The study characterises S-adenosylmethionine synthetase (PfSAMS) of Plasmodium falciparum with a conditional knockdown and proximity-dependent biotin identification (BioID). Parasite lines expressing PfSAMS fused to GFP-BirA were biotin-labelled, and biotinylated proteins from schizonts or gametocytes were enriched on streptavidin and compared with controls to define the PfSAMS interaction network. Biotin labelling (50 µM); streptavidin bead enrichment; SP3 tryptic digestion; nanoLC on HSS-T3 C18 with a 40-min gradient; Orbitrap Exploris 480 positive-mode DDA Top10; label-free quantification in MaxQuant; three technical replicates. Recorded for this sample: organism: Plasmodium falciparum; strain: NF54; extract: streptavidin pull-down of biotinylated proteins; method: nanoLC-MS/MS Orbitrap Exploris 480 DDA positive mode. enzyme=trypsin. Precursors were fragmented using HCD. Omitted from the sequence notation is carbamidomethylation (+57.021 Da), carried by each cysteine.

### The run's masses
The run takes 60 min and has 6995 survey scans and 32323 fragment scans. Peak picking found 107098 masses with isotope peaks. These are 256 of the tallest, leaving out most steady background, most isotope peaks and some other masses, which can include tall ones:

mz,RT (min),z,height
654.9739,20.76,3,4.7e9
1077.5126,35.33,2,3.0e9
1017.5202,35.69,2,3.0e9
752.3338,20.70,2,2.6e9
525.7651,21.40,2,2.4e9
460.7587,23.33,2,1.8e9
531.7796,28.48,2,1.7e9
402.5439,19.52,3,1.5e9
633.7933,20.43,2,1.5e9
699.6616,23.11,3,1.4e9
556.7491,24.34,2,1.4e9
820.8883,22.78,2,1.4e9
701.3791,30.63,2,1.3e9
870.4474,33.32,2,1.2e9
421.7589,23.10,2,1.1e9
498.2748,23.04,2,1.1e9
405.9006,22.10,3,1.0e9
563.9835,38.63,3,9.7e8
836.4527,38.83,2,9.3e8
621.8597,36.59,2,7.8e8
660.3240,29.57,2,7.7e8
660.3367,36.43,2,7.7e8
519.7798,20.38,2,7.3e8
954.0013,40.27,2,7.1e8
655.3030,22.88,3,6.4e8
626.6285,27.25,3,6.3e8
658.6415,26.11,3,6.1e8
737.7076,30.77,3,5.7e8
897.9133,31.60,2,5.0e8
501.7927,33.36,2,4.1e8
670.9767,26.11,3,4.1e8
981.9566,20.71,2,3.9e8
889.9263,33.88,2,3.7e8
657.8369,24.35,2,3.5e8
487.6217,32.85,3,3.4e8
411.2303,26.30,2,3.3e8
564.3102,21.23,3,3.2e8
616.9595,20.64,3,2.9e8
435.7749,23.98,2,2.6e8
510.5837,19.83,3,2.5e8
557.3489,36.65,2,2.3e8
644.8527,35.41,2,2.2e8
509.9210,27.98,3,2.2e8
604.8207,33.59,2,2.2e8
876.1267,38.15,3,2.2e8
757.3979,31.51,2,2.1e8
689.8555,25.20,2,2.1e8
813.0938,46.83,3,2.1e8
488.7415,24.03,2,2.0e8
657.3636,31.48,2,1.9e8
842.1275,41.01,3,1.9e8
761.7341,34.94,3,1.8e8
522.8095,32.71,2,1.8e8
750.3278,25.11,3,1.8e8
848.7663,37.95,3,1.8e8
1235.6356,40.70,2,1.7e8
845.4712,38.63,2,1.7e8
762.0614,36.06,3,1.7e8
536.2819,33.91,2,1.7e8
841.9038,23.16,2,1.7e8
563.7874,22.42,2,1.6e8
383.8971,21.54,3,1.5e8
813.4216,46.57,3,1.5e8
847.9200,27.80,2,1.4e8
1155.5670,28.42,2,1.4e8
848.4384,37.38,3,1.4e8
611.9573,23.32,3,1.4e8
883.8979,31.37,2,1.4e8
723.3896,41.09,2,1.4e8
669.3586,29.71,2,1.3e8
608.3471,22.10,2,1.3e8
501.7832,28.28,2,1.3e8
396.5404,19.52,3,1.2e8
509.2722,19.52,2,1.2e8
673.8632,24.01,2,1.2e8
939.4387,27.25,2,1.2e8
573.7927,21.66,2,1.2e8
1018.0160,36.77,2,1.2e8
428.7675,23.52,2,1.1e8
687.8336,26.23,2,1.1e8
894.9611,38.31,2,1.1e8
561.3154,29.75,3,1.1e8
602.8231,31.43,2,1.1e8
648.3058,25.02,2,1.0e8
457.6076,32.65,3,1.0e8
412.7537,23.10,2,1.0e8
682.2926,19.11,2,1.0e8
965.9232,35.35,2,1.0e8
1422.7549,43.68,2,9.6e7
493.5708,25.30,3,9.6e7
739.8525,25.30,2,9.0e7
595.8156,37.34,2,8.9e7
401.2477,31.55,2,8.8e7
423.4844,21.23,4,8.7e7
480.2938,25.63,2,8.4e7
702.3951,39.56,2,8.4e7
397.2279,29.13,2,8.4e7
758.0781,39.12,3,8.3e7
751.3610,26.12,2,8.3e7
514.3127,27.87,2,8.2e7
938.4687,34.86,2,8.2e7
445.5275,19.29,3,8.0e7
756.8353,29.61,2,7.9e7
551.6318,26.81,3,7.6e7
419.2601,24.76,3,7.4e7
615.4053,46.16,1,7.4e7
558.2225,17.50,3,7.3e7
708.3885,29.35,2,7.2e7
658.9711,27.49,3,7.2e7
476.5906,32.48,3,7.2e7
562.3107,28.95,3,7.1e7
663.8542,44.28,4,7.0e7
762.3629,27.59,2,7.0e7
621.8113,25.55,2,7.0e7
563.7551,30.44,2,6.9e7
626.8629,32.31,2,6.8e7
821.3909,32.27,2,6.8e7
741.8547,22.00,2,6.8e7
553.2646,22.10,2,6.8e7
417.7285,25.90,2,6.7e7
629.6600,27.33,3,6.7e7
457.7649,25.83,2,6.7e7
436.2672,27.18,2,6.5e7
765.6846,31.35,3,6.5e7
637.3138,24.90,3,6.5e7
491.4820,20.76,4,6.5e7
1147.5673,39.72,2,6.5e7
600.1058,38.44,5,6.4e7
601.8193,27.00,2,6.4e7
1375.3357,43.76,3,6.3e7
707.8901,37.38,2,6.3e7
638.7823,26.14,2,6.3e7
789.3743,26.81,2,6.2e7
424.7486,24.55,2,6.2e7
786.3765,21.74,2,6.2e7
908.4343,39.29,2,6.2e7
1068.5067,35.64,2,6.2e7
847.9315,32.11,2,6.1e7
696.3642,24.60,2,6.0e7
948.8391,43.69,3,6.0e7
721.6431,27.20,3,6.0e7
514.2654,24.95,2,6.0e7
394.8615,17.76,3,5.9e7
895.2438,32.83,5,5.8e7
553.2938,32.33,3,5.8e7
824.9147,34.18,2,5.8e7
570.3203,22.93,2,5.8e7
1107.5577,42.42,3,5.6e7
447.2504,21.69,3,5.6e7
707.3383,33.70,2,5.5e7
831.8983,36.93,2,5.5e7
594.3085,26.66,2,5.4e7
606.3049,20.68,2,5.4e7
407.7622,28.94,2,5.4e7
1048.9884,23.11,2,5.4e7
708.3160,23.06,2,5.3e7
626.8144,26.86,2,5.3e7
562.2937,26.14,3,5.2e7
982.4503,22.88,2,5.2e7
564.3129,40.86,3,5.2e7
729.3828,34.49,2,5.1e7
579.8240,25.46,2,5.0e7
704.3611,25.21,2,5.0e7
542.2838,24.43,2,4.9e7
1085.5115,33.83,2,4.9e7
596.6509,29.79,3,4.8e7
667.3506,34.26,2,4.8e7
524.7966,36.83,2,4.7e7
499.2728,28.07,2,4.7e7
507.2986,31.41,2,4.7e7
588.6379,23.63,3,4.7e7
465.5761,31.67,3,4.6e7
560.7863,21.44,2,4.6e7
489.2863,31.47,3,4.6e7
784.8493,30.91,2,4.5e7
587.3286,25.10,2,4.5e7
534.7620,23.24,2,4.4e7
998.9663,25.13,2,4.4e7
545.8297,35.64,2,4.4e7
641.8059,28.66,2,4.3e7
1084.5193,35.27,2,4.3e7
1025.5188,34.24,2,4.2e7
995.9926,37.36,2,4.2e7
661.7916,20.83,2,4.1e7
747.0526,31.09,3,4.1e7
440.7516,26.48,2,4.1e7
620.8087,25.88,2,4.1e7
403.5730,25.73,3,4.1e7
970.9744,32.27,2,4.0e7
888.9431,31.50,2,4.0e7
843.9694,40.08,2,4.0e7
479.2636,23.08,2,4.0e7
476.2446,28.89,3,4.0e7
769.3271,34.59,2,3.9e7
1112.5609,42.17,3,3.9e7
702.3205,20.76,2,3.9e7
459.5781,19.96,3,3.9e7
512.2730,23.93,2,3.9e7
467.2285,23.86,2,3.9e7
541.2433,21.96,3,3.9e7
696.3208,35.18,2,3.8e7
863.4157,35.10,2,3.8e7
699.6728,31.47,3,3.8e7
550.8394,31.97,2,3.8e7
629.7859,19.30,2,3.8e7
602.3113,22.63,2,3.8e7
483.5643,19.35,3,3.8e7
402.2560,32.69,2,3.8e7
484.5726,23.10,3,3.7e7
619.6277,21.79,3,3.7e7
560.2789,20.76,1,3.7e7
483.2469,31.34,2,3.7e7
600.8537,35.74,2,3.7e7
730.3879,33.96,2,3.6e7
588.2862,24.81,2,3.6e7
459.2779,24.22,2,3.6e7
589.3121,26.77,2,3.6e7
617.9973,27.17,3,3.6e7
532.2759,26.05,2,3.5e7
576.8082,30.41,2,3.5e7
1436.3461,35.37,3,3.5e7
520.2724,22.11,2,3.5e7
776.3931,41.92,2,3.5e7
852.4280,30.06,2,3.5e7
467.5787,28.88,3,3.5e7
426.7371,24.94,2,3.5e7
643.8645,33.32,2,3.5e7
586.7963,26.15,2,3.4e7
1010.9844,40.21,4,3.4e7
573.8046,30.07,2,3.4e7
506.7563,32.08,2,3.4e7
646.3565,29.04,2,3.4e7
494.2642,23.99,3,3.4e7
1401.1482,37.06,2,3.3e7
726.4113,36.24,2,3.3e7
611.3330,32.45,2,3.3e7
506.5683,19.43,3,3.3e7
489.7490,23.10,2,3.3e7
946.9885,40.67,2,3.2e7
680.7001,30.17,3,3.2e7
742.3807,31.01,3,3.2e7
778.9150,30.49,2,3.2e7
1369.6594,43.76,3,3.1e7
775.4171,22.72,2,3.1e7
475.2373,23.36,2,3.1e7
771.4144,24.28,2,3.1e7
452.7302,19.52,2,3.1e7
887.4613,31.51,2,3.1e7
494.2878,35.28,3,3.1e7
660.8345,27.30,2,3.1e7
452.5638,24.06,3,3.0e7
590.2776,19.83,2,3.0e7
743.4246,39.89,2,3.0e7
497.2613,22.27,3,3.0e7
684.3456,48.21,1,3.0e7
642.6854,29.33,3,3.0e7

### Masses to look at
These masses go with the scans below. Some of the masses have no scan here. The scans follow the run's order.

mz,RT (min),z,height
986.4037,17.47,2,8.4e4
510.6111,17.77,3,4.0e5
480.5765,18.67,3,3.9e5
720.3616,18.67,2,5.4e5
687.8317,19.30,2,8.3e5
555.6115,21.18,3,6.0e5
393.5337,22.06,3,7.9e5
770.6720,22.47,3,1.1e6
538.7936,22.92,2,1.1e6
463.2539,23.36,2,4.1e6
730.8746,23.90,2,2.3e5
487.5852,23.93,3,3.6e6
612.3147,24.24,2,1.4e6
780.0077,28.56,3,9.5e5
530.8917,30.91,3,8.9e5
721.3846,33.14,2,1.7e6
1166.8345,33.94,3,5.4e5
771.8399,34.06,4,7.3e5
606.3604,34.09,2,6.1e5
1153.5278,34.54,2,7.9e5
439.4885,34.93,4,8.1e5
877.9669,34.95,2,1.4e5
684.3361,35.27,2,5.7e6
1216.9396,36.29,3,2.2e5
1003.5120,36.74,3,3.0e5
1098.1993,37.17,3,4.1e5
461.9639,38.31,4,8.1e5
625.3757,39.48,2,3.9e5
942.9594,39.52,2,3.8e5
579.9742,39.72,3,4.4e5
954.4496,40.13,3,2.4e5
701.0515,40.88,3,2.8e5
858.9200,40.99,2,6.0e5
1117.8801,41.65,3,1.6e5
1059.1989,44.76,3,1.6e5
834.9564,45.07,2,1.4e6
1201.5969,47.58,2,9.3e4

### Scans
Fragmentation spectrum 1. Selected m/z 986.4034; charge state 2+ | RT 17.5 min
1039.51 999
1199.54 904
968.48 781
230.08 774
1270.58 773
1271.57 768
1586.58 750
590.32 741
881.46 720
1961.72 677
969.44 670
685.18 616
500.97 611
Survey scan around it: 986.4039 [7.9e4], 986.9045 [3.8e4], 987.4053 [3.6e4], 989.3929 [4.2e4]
Suggested sequence: NDEDNNACASYQTGN[Deamidated]GIK (confidence 80%)
Ions assigned: y6 590.32, y9 968.48, y10 1039.51, y11 1199.54, y12 1270.58, b2 230.08

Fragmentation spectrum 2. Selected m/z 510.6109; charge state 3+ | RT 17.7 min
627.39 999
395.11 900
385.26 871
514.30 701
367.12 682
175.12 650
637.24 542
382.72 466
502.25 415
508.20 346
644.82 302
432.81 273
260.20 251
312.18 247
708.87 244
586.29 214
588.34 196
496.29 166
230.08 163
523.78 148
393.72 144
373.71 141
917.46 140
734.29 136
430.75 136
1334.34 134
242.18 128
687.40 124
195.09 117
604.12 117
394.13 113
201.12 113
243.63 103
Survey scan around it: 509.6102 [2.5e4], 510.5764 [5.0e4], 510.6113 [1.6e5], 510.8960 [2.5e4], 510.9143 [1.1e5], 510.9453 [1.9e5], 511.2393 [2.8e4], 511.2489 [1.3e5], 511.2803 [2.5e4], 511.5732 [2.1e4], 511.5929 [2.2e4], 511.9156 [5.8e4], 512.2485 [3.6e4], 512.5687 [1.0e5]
Suggested sequence: LKNEKDDVNDVIK (confidence 99%)
Ions assigned: y2 260.20, y5 588.34, y6 687.40, y8 917.46, y11++ 644.82, y12++ 708.87, b2 242.18, b10++ 586.29

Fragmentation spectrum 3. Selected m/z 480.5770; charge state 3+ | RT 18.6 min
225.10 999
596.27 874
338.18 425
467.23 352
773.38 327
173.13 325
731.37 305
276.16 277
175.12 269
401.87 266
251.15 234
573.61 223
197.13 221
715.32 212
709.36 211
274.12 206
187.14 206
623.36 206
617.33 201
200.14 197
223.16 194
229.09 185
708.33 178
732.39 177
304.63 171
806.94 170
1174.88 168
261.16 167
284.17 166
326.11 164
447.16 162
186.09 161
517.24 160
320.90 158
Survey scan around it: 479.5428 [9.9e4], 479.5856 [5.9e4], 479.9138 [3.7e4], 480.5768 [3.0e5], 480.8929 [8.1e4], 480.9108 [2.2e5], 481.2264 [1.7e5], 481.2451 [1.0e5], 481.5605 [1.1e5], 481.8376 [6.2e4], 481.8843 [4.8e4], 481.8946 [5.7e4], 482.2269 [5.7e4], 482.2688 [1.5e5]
Suggested sequence: SHIEELNNNIEK (confidence 99%)
Ions assigned: y2 276.16, y5 617.33, y6 731.37, b2 225.10, b3 338.18, b4 467.23, b5 596.27, b6 709.36, b9-H2O++ 517.24, int HI-CO 223.16, int NN 229.09, int HI 251.15

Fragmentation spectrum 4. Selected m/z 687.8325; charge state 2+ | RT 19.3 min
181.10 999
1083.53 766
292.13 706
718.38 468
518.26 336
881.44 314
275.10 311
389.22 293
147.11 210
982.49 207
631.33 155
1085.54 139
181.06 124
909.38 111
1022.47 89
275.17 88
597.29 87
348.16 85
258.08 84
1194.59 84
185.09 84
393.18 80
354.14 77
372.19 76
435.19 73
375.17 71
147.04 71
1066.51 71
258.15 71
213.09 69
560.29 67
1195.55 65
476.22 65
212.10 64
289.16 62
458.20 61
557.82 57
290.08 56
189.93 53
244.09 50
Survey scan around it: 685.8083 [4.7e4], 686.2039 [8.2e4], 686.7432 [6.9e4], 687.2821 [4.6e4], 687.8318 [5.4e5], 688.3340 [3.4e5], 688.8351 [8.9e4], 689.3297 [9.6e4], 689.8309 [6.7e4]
Suggested sequence: YQTTYSIENQK (confidence 99%)
Ions assigned: y1 147.11, y2 275.17, y3 389.22, y4 518.26, y6 718.38, y7 881.44, y8 982.49, y9 1083.53, b2 292.13, b3 393.18, y2-NH3 258.15, y3-NH3 372.19, y9-NH3 1066.51, y10-H2O++ 597.29, b2-NH3 275.10, b3-H2O 375.17, int EN 244.09

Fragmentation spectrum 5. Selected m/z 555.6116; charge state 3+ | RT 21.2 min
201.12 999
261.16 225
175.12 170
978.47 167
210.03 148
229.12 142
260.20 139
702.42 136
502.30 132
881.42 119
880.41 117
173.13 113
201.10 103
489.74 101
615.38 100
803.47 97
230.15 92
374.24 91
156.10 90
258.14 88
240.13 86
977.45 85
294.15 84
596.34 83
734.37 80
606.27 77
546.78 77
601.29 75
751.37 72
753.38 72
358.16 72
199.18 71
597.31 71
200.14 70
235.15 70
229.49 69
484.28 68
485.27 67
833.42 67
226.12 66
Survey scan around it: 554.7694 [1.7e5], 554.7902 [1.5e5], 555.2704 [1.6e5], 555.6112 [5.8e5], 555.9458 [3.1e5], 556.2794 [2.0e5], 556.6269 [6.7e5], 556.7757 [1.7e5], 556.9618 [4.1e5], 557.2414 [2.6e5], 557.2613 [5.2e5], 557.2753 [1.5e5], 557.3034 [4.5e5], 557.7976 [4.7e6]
Suggested sequence: DIEKDTCTSIQINK (confidence 99%)
Ions assigned: y2 261.16, y3 374.24, y4 502.30, y5 615.38, y6 702.42, y7 803.47, b2 229.12, b3 358.16, b5 601.29, y4-NH3 485.27, a2 201.12, int EK-CO 230.15, int EK-H2O 240.13, int EK 258.14

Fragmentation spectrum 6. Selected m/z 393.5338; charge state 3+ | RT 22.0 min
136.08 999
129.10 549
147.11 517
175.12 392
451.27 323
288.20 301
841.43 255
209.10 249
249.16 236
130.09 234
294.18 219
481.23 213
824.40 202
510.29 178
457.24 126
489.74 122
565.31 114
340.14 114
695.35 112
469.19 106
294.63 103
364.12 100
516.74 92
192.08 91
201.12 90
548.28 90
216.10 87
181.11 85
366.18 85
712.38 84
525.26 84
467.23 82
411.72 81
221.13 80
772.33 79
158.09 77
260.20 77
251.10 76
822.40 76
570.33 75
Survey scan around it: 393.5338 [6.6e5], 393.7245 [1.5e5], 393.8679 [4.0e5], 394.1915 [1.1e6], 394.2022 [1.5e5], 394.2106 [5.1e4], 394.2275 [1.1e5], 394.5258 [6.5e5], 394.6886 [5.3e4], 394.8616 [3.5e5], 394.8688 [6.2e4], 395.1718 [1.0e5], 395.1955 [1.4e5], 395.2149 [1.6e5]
Suggested sequence: INEDHIYFK (confidence 99%)
Ions assigned: y1 147.11, y2 294.18, y3 457.24, y4 570.33, y6 822.40, y6++ 411.72, b8++ 516.74, y1-H2O 129.10, y1-NH3 130.09, y7-H2O++ 467.23, b3-NH3 340.14, int DHI 366.18, immonium Y 136.08
Apparently also in the isolation window: MAHEFNYIR, 3+, precursor 394.19. Ions: y1 175.12, y2 288.20, y3 451.27, b4 469.19, y4 565.31, y5 712.38, y6 841.43

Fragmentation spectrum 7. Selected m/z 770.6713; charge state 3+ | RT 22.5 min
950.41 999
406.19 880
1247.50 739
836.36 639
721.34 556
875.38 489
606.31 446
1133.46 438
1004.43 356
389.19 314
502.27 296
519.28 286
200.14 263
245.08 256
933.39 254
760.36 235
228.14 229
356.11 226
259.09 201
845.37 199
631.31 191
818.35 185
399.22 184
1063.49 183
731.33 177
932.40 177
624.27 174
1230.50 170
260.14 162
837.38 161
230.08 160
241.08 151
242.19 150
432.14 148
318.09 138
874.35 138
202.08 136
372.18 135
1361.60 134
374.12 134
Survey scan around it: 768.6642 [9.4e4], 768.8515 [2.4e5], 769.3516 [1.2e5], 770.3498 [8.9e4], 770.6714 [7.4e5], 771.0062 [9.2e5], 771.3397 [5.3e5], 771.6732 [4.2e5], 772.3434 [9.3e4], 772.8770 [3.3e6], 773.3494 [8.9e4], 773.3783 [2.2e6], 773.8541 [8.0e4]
Suggested sequence: MKELEEDEENLNDDSLKGDS (confidence 99%)
Ions assigned: y4 406.19, y5 519.28, y6 606.31, y7 721.34, y8 836.36, y9 950.41, y10 1063.49, b2 260.14, b3 389.19, b4 502.27, b5 631.31, b6 760.36, b7 875.38, b8 1004.43, b9 1133.46, b10 1247.50, b10++ 624.27, y8-H2O 818.35, y9-H2O 932.40, y9-NH3 933.39, int NL-CO 200.14, int ND-CO 202.08, int NL 228.14, int ND 230.08, int EE-H2O 241.08, int LK 242.19, int ED 245.08, int EE 259.09, int DDS 318.09, int EED-H2O 356.11, int ELE 372.18, int EED 374.12, int NDDS 432.14

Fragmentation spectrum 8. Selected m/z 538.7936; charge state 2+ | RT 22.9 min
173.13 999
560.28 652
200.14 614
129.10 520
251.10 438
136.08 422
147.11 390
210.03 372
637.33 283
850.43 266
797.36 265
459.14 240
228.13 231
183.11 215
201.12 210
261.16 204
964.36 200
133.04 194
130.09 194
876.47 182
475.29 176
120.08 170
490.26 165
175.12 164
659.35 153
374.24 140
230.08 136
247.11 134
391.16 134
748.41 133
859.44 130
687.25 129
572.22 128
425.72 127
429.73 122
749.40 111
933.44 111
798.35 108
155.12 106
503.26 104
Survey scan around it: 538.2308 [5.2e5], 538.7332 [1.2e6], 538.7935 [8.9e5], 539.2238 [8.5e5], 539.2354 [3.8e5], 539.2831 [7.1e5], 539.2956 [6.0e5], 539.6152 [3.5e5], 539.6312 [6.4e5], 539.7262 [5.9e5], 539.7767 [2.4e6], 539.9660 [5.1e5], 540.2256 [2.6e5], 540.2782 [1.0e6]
Suggested sequence: SIQCITLNK (confidence 99%)
Ions assigned: y1 147.11, y2 261.16, y3 374.24, y4 475.29, y6 748.41, y7 876.47, b2 201.12, y1-H2O 129.10, y1-NH3 130.09, y7-NH3 859.44, y7-H2O++ 429.73, b2-H2O 183.11, a2 173.13, immonium C(cam) 133.04

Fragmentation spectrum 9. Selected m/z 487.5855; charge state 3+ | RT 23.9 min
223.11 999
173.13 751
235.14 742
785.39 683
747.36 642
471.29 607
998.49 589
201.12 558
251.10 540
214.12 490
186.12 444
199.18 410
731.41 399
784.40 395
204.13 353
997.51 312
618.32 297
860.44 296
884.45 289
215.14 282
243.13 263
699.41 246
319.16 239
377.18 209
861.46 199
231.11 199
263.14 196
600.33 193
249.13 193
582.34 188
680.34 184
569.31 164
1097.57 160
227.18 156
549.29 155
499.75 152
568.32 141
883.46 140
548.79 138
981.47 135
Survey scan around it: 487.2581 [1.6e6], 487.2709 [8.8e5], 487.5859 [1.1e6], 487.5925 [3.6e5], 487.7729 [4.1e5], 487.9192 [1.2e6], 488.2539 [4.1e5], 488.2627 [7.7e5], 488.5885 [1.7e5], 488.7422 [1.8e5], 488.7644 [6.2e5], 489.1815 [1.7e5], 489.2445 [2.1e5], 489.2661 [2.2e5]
Suggested sequence: LSYVNVSEHLN[Deamidated]GK (confidence 98%)
Ions assigned: y2 204.13, y3 319.16, y5 569.31, y7 785.39, y8 884.45, y9 998.49, y9++ 499.75, y10 1097.57, y10++ 549.29, b2 201.12, y2-H2O 186.12, y6-H2O 680.34, y9-NH3 981.47, a2 173.13, int YVN 377.18

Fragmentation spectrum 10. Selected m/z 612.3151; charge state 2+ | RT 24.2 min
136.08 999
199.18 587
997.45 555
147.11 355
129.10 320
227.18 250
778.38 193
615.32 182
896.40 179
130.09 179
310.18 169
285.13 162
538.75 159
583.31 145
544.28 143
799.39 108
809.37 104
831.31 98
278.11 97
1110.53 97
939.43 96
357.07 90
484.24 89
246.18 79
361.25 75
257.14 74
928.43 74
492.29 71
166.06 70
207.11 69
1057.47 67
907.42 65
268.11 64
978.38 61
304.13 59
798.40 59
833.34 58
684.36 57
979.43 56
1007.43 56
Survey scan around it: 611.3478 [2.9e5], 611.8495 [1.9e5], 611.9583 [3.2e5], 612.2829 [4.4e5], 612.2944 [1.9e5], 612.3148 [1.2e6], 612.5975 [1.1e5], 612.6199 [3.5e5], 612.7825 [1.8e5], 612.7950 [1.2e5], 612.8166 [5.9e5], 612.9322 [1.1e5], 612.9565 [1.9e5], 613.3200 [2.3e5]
Suggested sequence: ILTSSDDMTIK (confidence 99%)
Ions assigned: y1 147.11, y3 361.25, y4 492.29, y7 809.37, y8 896.40, y9 997.45, y10 1110.53, b2 227.18, y1-H2O 129.10, y1-NH3 130.09, a2 199.18

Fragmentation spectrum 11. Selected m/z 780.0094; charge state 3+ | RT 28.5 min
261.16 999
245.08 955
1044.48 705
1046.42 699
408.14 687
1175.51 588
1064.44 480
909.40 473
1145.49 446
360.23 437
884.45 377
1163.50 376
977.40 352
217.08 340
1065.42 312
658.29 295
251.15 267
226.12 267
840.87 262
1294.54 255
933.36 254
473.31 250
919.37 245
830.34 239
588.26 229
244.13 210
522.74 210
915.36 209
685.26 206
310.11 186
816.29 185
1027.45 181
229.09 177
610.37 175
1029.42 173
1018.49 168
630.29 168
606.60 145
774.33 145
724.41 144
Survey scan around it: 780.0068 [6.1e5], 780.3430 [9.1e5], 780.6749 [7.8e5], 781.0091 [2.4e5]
Suggested sequence: DEYLHGDFSVMCCNHLVNK (confidence 99%)
Ions assigned: y2 261.16, y3 360.23, y4 473.31, y5 610.37, y6 724.41, y7 884.45, y8 1044.48, y8++ 522.74, y9 1175.51, y9++ 588.26, y14++ 840.87, y15++ 909.40, b2 245.08, b3 408.14, b5 658.29, b7 830.34, b8 977.40, b9 1064.44, b10 1163.50, b11 1294.54, b15++ 933.36, y2-NH3 244.13, y8-NH3 1027.45, b9-H2O 1046.42, b10-H2O 1145.49, a2 217.08, a5 630.29, parent-NH3+++ 774.33, int LH 251.15, int HGD 310.11

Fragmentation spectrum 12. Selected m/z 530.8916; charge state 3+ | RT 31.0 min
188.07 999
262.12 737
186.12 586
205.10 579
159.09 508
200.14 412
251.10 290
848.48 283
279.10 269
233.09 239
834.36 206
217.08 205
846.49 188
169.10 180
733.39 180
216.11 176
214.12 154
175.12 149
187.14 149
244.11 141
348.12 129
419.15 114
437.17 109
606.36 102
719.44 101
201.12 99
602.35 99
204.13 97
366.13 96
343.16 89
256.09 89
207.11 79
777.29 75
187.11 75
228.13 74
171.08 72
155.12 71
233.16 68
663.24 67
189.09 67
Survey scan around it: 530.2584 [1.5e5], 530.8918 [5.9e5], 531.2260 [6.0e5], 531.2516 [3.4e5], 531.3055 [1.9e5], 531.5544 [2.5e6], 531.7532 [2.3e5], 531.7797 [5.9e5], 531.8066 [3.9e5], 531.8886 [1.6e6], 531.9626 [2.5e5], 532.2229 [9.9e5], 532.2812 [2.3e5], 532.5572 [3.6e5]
Suggested sequence: not identified

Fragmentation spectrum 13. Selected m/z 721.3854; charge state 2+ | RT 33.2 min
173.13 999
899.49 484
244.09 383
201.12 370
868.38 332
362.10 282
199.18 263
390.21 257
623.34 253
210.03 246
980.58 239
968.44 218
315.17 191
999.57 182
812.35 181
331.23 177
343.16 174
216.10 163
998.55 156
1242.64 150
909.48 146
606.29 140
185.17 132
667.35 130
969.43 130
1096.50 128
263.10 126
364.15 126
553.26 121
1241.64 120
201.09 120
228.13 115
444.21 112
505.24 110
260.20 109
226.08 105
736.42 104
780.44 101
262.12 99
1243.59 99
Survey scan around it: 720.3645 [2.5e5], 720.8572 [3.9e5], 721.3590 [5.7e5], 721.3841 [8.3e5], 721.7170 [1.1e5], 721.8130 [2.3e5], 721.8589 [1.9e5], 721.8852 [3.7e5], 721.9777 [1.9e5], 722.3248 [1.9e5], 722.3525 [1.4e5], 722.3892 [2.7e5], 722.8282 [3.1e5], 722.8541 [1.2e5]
Suggested sequence: SINEVYIYEAIK (confidence 99%)
Ions assigned: y2 260.20, y3 331.23, y5 623.34, y7 899.49, y8 998.55, y10 1241.64, b2 201.12, b3 315.17, b4 444.21, a2 173.13, int NEV 343.16, int YEA 364.15, y10 isotope 1242.64

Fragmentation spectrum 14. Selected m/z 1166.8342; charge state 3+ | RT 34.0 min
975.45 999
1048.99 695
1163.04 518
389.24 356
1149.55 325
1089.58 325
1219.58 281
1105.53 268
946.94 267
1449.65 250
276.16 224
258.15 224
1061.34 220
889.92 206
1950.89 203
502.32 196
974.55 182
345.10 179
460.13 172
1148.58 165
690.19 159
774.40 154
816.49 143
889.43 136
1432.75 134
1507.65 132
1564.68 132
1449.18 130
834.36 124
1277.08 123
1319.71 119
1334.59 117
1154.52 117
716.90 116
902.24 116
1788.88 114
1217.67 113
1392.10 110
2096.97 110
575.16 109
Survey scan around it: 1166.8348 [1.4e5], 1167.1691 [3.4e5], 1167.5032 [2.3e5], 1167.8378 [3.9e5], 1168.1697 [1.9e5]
Suggested sequence: AAGGDDDDDNDIDLFGDDDDNTKDSASNLLLEK (confidence 99%)
Ions assigned: y2 276.16, y3 389.24, y4 502.32, y7 816.49, y9 974.55, y10 1089.58, y11 1217.67, y13 1432.75, y14++ 774.40, y16++ 889.43, y17++ 946.94, y18++ 975.45, y19 2096.97, y19++ 1048.99, y20++ 1105.53, y21++ 1163.04, y22++ 1219.58, b11 1061.34, y2-H2O 258.15, y21-NH3++ 1154.52, int DDN 345.10, int DDDN 460.13

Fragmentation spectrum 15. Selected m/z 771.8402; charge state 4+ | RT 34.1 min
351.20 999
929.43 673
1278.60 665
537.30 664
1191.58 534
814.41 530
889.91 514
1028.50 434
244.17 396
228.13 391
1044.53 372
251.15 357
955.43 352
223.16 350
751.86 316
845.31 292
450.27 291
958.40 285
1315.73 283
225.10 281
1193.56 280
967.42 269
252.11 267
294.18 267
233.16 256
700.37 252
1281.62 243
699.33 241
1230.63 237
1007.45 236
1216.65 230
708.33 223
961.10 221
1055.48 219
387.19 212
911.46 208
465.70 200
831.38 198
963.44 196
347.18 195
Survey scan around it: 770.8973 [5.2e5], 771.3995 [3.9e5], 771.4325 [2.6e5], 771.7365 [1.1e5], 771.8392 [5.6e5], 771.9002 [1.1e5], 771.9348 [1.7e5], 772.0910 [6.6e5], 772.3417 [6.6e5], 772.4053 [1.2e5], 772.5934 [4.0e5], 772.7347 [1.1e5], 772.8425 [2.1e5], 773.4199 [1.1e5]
Suggested sequence: GEEDYHNLNSFFESHSYVDNYSVGFK (confidence 99%)
Ions assigned: y2 294.18, y3 351.20, y4 450.27, y5 537.30, y6 700.37, y7 814.41, y8 929.43, y9 1028.50, y10 1191.58, y11 1278.60, y12++ 708.33, y13++ 751.86, y15++ 889.91, y16++ 963.44, b7 845.31, b8 958.40, y12-H2O++ 699.33, y18-NH3++ 1055.48, int SH 225.10, int NL 228.13, int HN 252.11

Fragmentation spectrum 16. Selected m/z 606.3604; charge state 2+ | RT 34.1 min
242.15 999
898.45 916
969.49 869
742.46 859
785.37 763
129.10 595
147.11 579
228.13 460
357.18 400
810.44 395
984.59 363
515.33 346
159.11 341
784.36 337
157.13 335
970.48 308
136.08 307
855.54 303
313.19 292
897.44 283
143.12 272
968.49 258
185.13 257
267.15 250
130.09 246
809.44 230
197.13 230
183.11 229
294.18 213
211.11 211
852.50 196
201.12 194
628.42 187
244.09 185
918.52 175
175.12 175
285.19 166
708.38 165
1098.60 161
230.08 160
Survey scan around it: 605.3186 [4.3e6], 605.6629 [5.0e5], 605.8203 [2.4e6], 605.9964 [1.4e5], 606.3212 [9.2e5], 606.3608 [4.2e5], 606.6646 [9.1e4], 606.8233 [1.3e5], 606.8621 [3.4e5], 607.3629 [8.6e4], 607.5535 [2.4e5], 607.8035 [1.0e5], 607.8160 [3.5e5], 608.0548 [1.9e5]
Suggested sequence: LNEINILLNR (confidence 99%)
Ions assigned: y1 175.12, y4 515.33, y5 628.42, y6 742.46, y7 855.54, y8 984.59, b2 228.13, b3 357.18, b2-NH3 211.11

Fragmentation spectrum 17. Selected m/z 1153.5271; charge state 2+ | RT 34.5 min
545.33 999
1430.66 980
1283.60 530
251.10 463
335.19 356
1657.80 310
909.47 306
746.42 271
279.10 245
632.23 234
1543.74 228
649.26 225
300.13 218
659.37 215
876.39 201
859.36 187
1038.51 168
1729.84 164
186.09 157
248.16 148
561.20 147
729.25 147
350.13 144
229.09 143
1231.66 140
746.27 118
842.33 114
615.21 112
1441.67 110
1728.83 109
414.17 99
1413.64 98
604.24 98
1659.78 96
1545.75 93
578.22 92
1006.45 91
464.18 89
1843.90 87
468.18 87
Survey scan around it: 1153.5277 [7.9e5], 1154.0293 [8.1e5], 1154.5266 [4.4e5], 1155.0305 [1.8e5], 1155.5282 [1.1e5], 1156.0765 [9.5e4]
Suggested sequence: DYANNANIFMNEYSNPLSTK (confidence 99%)
Ions assigned: y2 248.16, y3 335.19, y5 545.33, y6 659.37, y8 909.47, y9 1038.51, y11 1283.60, y12 1430.66, y13 1543.74, y14 1657.80, y15 1728.83, b2 279.10, b3 350.13, b4 464.18, b5 578.22, b6 649.26, b8 876.39, y12-NH3 1413.64, b5-NH3 561.20, b6-NH3 632.23, b7-NH3 746.27, b8-NH3 859.36, a2 251.10, int AN 186.09, int NN 229.09, int ANN 300.13, int NNAN 414.17, y15 isotope 1729.84

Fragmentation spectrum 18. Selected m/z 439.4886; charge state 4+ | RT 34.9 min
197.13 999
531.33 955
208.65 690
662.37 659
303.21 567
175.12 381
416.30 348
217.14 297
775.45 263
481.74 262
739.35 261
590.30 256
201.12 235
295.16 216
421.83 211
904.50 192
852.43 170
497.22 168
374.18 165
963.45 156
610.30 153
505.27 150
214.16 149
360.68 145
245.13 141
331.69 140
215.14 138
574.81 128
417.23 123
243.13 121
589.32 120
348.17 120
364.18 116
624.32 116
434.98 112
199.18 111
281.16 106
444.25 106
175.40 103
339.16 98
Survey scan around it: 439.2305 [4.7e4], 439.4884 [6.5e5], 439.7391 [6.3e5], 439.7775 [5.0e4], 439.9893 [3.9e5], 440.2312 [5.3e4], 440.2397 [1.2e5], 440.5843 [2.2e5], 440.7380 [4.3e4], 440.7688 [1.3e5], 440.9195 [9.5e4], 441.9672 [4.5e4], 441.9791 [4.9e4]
Suggested sequence: QIDLHMIEIMDIKR (confidence 99%)
Ions assigned: y1 175.12, y2 303.21, y3 416.30, y3++ 208.65, y4 531.33, y5 662.37, y5++ 331.69, y6 775.45, y7 904.50, y9++ 574.81, y12+++ 505.27, b5-NH3 590.30, b5-H2O++ 295.16, b6-H2O++ 360.68, b8-H2O++ 481.74, a2 214.16, parent-H2O++++ 434.98, int IE-CO 215.14, int MI-CO 217.14, int IE 243.13, int MI 245.13, int MIE 374.18, int DLHM 497.22

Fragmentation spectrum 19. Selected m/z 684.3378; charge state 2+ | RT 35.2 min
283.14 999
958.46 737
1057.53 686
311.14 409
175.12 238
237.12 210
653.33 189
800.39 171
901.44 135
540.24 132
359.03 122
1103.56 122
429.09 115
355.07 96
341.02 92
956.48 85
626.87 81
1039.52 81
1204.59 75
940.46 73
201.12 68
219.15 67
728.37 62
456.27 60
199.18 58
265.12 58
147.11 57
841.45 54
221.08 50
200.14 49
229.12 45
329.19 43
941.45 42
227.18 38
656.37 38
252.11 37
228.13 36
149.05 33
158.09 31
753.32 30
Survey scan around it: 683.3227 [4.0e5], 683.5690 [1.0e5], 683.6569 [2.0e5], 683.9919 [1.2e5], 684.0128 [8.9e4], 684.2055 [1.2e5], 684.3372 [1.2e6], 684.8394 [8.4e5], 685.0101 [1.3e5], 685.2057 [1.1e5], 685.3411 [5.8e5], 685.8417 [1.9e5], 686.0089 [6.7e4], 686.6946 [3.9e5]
Suggested sequence: YFVGTFLSYDR (confidence 99%)
Ions assigned: y1 175.12, y4 540.24, y5 653.33, y6 800.39, y7 901.44, y8 958.46, y9 1057.53, b2 311.14, y1-NH3 158.09, y8-H2O 940.46, y8-NH3 941.45, y9-H2O 1039.52, a2 283.14, int LS 201.12

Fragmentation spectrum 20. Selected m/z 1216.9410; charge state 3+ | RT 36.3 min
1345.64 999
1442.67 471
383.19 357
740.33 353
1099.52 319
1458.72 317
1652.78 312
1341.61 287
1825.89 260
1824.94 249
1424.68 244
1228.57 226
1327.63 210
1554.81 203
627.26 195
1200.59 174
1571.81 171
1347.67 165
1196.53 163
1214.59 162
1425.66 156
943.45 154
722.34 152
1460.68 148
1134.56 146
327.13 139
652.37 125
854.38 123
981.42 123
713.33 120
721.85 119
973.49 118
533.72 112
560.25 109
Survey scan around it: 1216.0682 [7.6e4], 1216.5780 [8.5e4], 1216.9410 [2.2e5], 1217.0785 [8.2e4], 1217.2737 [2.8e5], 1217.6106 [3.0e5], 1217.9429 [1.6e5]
Suggested sequence: unassigned

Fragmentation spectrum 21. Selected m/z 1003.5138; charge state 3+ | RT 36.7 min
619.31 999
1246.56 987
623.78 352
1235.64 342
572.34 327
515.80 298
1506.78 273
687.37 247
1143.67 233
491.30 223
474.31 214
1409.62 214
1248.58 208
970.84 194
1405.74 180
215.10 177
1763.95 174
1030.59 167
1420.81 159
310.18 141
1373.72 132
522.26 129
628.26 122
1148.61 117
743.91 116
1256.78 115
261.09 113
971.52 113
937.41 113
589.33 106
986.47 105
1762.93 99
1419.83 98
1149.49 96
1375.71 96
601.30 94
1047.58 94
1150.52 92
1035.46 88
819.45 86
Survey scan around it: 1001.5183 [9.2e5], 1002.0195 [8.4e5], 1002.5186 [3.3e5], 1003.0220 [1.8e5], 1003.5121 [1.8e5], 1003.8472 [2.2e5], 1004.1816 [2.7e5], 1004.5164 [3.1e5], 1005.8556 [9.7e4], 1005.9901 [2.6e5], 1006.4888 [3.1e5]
Suggested sequence: DVEPPPAKPLSLELLYPNGTEEPPDYK (confidence 90%)
Ions assigned: y2 310.18, y4 522.26, y5 619.31, y9 1035.46, y10 1149.49, y11 1246.56, y11++ 623.78, y12 1409.62, b2 215.10, b13 1373.72, b13++ 687.37, b14++ 743.91, y5-H2O 601.30, b23-NH3++ 1235.64, int PPPAK 491.30

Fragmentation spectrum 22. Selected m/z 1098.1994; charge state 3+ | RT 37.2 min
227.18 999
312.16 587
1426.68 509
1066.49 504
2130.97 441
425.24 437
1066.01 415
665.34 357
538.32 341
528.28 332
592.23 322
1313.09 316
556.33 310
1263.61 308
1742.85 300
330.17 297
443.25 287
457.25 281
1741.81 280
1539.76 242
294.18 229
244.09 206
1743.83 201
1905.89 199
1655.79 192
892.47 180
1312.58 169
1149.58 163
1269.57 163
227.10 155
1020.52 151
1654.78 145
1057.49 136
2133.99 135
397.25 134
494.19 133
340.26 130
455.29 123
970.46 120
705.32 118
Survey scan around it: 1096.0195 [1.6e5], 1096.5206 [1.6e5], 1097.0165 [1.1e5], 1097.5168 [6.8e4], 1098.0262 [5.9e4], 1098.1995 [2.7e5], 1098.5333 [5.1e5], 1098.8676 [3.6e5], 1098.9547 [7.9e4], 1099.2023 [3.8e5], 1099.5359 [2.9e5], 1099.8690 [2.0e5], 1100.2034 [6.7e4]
Suggested sequence: ILIDTISYNEPEYSDIYNEQNLHAYFK (confidence 99%)
Ions assigned: y2 294.18, y3 457.25, y4 528.28, y5 665.34, y7 892.47, y8 1020.52, y9 1149.58, y10 1263.61, y11 1426.68, y12 1539.76, y13 1654.78, y14 1741.81, y17 2130.97, y21++ 1312.58, b2 227.18, b3 340.26, b4 455.29, b5 556.33, y11-NH3++ 705.32, y17-NH3++ 1057.49, b5-H2O 538.32, int EP 227.10, int NE 244.09, int IDT-H2O 312.16, int IDT 330.17, int LIDT 443.25, int SYNE 494.19, y21++ isotope 1313.09, y13 isotope 1655.79

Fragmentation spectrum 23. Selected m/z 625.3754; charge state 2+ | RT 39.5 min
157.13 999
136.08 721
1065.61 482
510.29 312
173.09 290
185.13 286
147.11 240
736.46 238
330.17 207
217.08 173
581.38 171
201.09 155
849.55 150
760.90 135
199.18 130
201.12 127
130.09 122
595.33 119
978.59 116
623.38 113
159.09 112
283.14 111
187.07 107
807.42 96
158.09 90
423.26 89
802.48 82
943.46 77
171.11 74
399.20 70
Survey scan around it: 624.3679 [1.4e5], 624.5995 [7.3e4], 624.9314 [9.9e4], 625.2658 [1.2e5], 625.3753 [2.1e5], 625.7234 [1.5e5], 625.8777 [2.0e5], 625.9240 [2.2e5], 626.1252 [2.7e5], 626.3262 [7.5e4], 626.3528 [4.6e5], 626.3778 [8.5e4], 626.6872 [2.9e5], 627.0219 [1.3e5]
Suggested sequence: AISELLISYIK (confidence 99%)
Ions assigned: y1 147.11, y3 423.26, y4 510.29, y5 623.38, y6 736.46, y7 849.55, y8 978.59, y9 1065.61, b2 185.13, y1-NH3 130.09, a2 157.13, int IS 201.12, int SE 217.08, int ISE 330.17, immonium Y 136.08

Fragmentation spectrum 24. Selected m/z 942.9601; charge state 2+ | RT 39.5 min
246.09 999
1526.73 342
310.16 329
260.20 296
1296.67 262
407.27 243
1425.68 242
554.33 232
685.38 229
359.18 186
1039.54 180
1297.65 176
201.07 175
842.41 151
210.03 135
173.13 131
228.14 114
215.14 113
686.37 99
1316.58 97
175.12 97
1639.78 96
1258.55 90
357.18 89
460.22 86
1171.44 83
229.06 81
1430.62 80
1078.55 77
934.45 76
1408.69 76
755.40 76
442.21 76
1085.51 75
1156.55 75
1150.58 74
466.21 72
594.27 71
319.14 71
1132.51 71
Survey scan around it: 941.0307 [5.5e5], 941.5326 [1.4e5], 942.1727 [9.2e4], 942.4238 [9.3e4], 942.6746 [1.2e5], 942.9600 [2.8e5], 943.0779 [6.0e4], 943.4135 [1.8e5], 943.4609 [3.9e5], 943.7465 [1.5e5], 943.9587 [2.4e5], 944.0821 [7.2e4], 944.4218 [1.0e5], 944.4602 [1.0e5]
Suggested sequence: unassigned

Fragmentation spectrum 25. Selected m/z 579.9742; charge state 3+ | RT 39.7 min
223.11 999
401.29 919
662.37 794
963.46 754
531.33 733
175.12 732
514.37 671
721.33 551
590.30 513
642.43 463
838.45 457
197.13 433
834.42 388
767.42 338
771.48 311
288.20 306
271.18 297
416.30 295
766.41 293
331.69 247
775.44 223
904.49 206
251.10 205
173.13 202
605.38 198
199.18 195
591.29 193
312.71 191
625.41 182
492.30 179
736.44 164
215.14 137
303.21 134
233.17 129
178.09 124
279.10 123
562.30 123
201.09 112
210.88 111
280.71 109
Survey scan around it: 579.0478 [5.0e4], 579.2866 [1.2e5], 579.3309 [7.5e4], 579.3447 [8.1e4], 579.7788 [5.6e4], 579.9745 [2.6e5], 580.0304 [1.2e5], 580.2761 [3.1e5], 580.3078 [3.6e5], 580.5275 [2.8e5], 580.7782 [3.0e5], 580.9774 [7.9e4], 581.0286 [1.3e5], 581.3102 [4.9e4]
Relative to scan 18, the neutral mass is about 17.02 Da lighter. Recurring here: that scan's y1, y2, y3, y4, y5, y5++, y6 and y7.
Suggested sequence: [Gln->pyro-Glu]-QIDLHMIEIMDIKR (confidence 99%)
Ions assigned: y1 175.12, y2 303.21, y3 416.30, y4 531.33, y5 662.37, y5++ 331.69, y6 775.44, y7 904.49, b5 590.30, b6 721.33, b7 834.42, b8 963.46, a2 197.13, a5 562.30

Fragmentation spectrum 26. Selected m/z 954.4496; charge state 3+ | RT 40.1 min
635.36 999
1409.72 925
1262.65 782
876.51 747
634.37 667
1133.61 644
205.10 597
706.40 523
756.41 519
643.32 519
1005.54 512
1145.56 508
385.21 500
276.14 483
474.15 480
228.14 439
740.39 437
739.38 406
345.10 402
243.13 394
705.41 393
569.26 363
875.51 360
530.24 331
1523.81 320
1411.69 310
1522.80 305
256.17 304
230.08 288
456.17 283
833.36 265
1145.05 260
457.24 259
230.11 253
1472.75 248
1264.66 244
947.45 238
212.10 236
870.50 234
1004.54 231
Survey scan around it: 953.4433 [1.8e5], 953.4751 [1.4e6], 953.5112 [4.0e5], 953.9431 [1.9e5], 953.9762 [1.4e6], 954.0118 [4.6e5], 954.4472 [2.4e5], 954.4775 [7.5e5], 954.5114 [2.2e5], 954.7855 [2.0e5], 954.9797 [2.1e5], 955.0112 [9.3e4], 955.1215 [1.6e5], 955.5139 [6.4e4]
Suggested sequence: DNDEVPNDEITFFDINNSINHLTGK (confidence 60%)
Ions assigned: y13 1472.75, b2 230.08, b3 345.10, b4 474.15

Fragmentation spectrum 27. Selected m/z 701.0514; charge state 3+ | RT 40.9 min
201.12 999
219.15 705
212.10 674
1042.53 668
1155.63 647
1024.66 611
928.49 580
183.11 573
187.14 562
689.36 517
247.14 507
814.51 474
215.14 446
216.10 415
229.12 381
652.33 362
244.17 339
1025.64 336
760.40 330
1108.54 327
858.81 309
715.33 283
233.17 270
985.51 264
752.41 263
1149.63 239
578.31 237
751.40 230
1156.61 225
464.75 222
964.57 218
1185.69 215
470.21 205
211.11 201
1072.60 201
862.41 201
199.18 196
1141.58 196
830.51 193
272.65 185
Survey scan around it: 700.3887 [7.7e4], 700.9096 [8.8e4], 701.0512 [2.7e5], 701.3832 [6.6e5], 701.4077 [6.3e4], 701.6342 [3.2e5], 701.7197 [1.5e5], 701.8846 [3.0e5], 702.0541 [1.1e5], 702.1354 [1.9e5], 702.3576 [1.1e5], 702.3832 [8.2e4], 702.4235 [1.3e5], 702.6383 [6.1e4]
Suggested sequence: TNPNFAGVEFPLSLIEKPK (confidence 60%)
Ions assigned: y2 244.17, y7 814.51, y9 1024.66, b2 216.10
Apparently also in the isolation window: FVLGGPAADAGLTGR, 2+, precursor 701.38. Ions: b2 247.14, y7 689.36, y8 760.40, y11 985.51, y12 1042.53

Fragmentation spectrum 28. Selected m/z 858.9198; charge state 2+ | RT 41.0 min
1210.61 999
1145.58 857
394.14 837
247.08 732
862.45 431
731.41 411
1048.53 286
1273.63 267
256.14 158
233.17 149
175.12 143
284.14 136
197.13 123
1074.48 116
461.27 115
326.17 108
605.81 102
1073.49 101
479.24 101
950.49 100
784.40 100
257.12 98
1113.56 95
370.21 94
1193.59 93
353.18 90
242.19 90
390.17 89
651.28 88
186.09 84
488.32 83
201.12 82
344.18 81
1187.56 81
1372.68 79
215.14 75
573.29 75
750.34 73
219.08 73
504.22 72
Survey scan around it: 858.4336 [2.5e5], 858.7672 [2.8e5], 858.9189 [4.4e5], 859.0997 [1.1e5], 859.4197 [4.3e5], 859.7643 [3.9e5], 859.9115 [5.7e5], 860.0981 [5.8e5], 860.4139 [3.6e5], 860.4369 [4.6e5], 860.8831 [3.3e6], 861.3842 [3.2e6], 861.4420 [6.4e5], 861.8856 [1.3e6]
Suggested sequence: MDFIPYENFVSNLK (confidence 90%)
Ions assigned: y4 461.27, y8 950.49, y9 1113.56, y10 1210.61, y10++ 605.81, b2 247.08, b3 394.14, y2-H2O 242.19, y10-NH3 1193.59, a2 219.08, int PYENF 651.28

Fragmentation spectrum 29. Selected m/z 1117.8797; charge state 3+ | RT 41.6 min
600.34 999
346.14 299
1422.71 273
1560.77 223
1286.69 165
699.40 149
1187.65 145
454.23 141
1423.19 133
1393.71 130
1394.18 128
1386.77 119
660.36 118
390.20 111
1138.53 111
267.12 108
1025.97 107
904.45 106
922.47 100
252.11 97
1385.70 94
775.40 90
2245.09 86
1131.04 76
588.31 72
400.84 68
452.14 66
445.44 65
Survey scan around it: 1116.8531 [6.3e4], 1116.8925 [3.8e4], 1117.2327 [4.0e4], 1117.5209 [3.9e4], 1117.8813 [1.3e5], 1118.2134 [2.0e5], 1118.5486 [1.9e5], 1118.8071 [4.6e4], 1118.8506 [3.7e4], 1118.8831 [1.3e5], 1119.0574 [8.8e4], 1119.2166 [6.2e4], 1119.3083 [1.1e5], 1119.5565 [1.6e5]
Suggested sequence: VDMYGPSTCEDNFIHTVVVFNVQVPINEK (confidence 90%)
Ions assigned: y3 390.20, y5 600.34, y6 699.40, y10 1187.65, y11 1286.69, y24++ 1393.71, b3 346.14, y27-NH3++ 1560.77, int PINE 454.23

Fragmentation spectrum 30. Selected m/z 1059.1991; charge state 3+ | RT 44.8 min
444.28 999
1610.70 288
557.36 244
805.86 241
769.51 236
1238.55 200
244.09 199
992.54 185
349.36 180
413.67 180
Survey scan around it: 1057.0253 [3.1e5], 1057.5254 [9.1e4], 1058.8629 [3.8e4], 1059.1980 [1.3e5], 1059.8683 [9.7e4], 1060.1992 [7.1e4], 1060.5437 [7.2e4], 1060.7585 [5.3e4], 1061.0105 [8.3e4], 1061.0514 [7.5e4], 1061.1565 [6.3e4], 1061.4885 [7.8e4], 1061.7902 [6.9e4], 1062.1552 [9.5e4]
Suggested sequence: LDVSNNHLVDMEQDLDQYEFVILPSLK isolated at M+1 (confidence 60%)
Ions assigned: y4 444.28, y5 557.36, y7 769.51, b14 1610.70, b14++ 805.86, int QD 244.09

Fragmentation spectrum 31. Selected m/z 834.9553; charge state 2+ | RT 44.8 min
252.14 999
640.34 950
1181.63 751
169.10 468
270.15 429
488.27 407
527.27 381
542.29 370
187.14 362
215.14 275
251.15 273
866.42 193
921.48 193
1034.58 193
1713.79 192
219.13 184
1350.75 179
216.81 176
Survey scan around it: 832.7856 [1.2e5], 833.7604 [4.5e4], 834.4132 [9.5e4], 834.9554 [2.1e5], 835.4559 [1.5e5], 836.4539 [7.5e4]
Suggested sequence: EFLHLPPSIFPATLS (confidence 90%)
Ions assigned: y2 219.13, y5 488.27, b4 527.27, b5 640.34, b8 921.48, b9 1034.58, b10 1181.63, int PA 169.10, int TL-CO 187.14, int TL 215.14, int LH 251.15, int PAT-H2O 252.14, int PAT 270.15

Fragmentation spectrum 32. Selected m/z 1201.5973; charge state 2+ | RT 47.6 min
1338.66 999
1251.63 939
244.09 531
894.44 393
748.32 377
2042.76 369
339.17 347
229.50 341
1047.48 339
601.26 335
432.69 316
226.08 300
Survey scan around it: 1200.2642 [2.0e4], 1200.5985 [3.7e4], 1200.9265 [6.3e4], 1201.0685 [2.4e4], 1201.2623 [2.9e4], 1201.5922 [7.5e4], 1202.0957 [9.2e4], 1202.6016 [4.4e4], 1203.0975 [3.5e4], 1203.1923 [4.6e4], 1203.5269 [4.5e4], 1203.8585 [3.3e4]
Suggested sequence: ENLFDFANISPFLNNYLNEK (confidence 60%)
Ions assigned: y7 894.44, y10 1251.63, y11 1338.66, b2 244.09, b2-H2O 226.08, b3-H2O 339.17, b5-H2O 601.26, b6-H2O 748.32, b9-NH3 1047.48

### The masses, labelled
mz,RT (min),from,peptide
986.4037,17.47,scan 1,NDEDNNACASYQTGN[Deamidated]GIK (uncertain)
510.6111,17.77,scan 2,LKNEKDDVNDVIK
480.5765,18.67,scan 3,SHIEELNNNIEK
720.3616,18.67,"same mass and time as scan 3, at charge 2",SHIEELNNNIEK
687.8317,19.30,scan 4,YQTTYSIENQK
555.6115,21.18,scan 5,DIEKDTCTSIQINK
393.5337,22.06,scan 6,INEDHIYFK
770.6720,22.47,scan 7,MKELEEDEENLNDDSLKGDS
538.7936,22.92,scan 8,SIQCITLNK
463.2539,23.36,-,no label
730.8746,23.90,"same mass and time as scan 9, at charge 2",LSYVNVSEHLN[Deamidated]GK
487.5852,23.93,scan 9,LSYVNVSEHLN[Deamidated]GK
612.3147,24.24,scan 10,ILTSSDDMTIK
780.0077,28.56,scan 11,DEYLHGDFSVMCCNHLVNK
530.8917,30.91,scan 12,no label
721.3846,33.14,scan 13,SINEVYIYEAIK
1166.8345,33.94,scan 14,AAGGDDDDDNDIDLFGDDDDNTKDSASNLLLEK
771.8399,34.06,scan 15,GEEDYHNLNSFFESHSYVDNYSVGFK
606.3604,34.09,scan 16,LNEINILLNR
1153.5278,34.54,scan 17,DYANNANIFMNEYSNPLSTK
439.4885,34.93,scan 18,QIDLHMIEIMDIKR
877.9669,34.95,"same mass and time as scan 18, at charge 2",QIDLHMIEIMDIKR
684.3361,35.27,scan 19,YFVGTFLSYDR
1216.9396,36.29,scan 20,no label
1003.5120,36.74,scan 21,DVEPPPAKPLSLELLYPNGTEEPPDYK
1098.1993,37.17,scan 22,ILIDTISYNEPEYSDIYNEQNLHAYFK
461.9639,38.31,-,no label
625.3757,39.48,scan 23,AISELLISYIK
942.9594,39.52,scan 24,no label
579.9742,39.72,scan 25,[Gln->pyro-Glu]-QIDLHMIEIMDIKR
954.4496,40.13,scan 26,DNDEVPNDEITFFDINNSINHLTGK (uncertain)
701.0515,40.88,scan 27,TNPNFAGVEFPLSLIEKPK (uncertain)
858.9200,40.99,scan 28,MDFIPYENFVSNLK
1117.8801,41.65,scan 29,VDMYGPSTCEDNFIHTVVVFNVQVPINEK
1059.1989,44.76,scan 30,LDVSNNHLVDMEQDLDQYEFVILPSLK isolated at M+1 (uncertain)
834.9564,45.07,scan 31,EFLHLPPSIFPATLS
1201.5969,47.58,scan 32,ENLFDFANISPFLNNYLNEK (uncertain)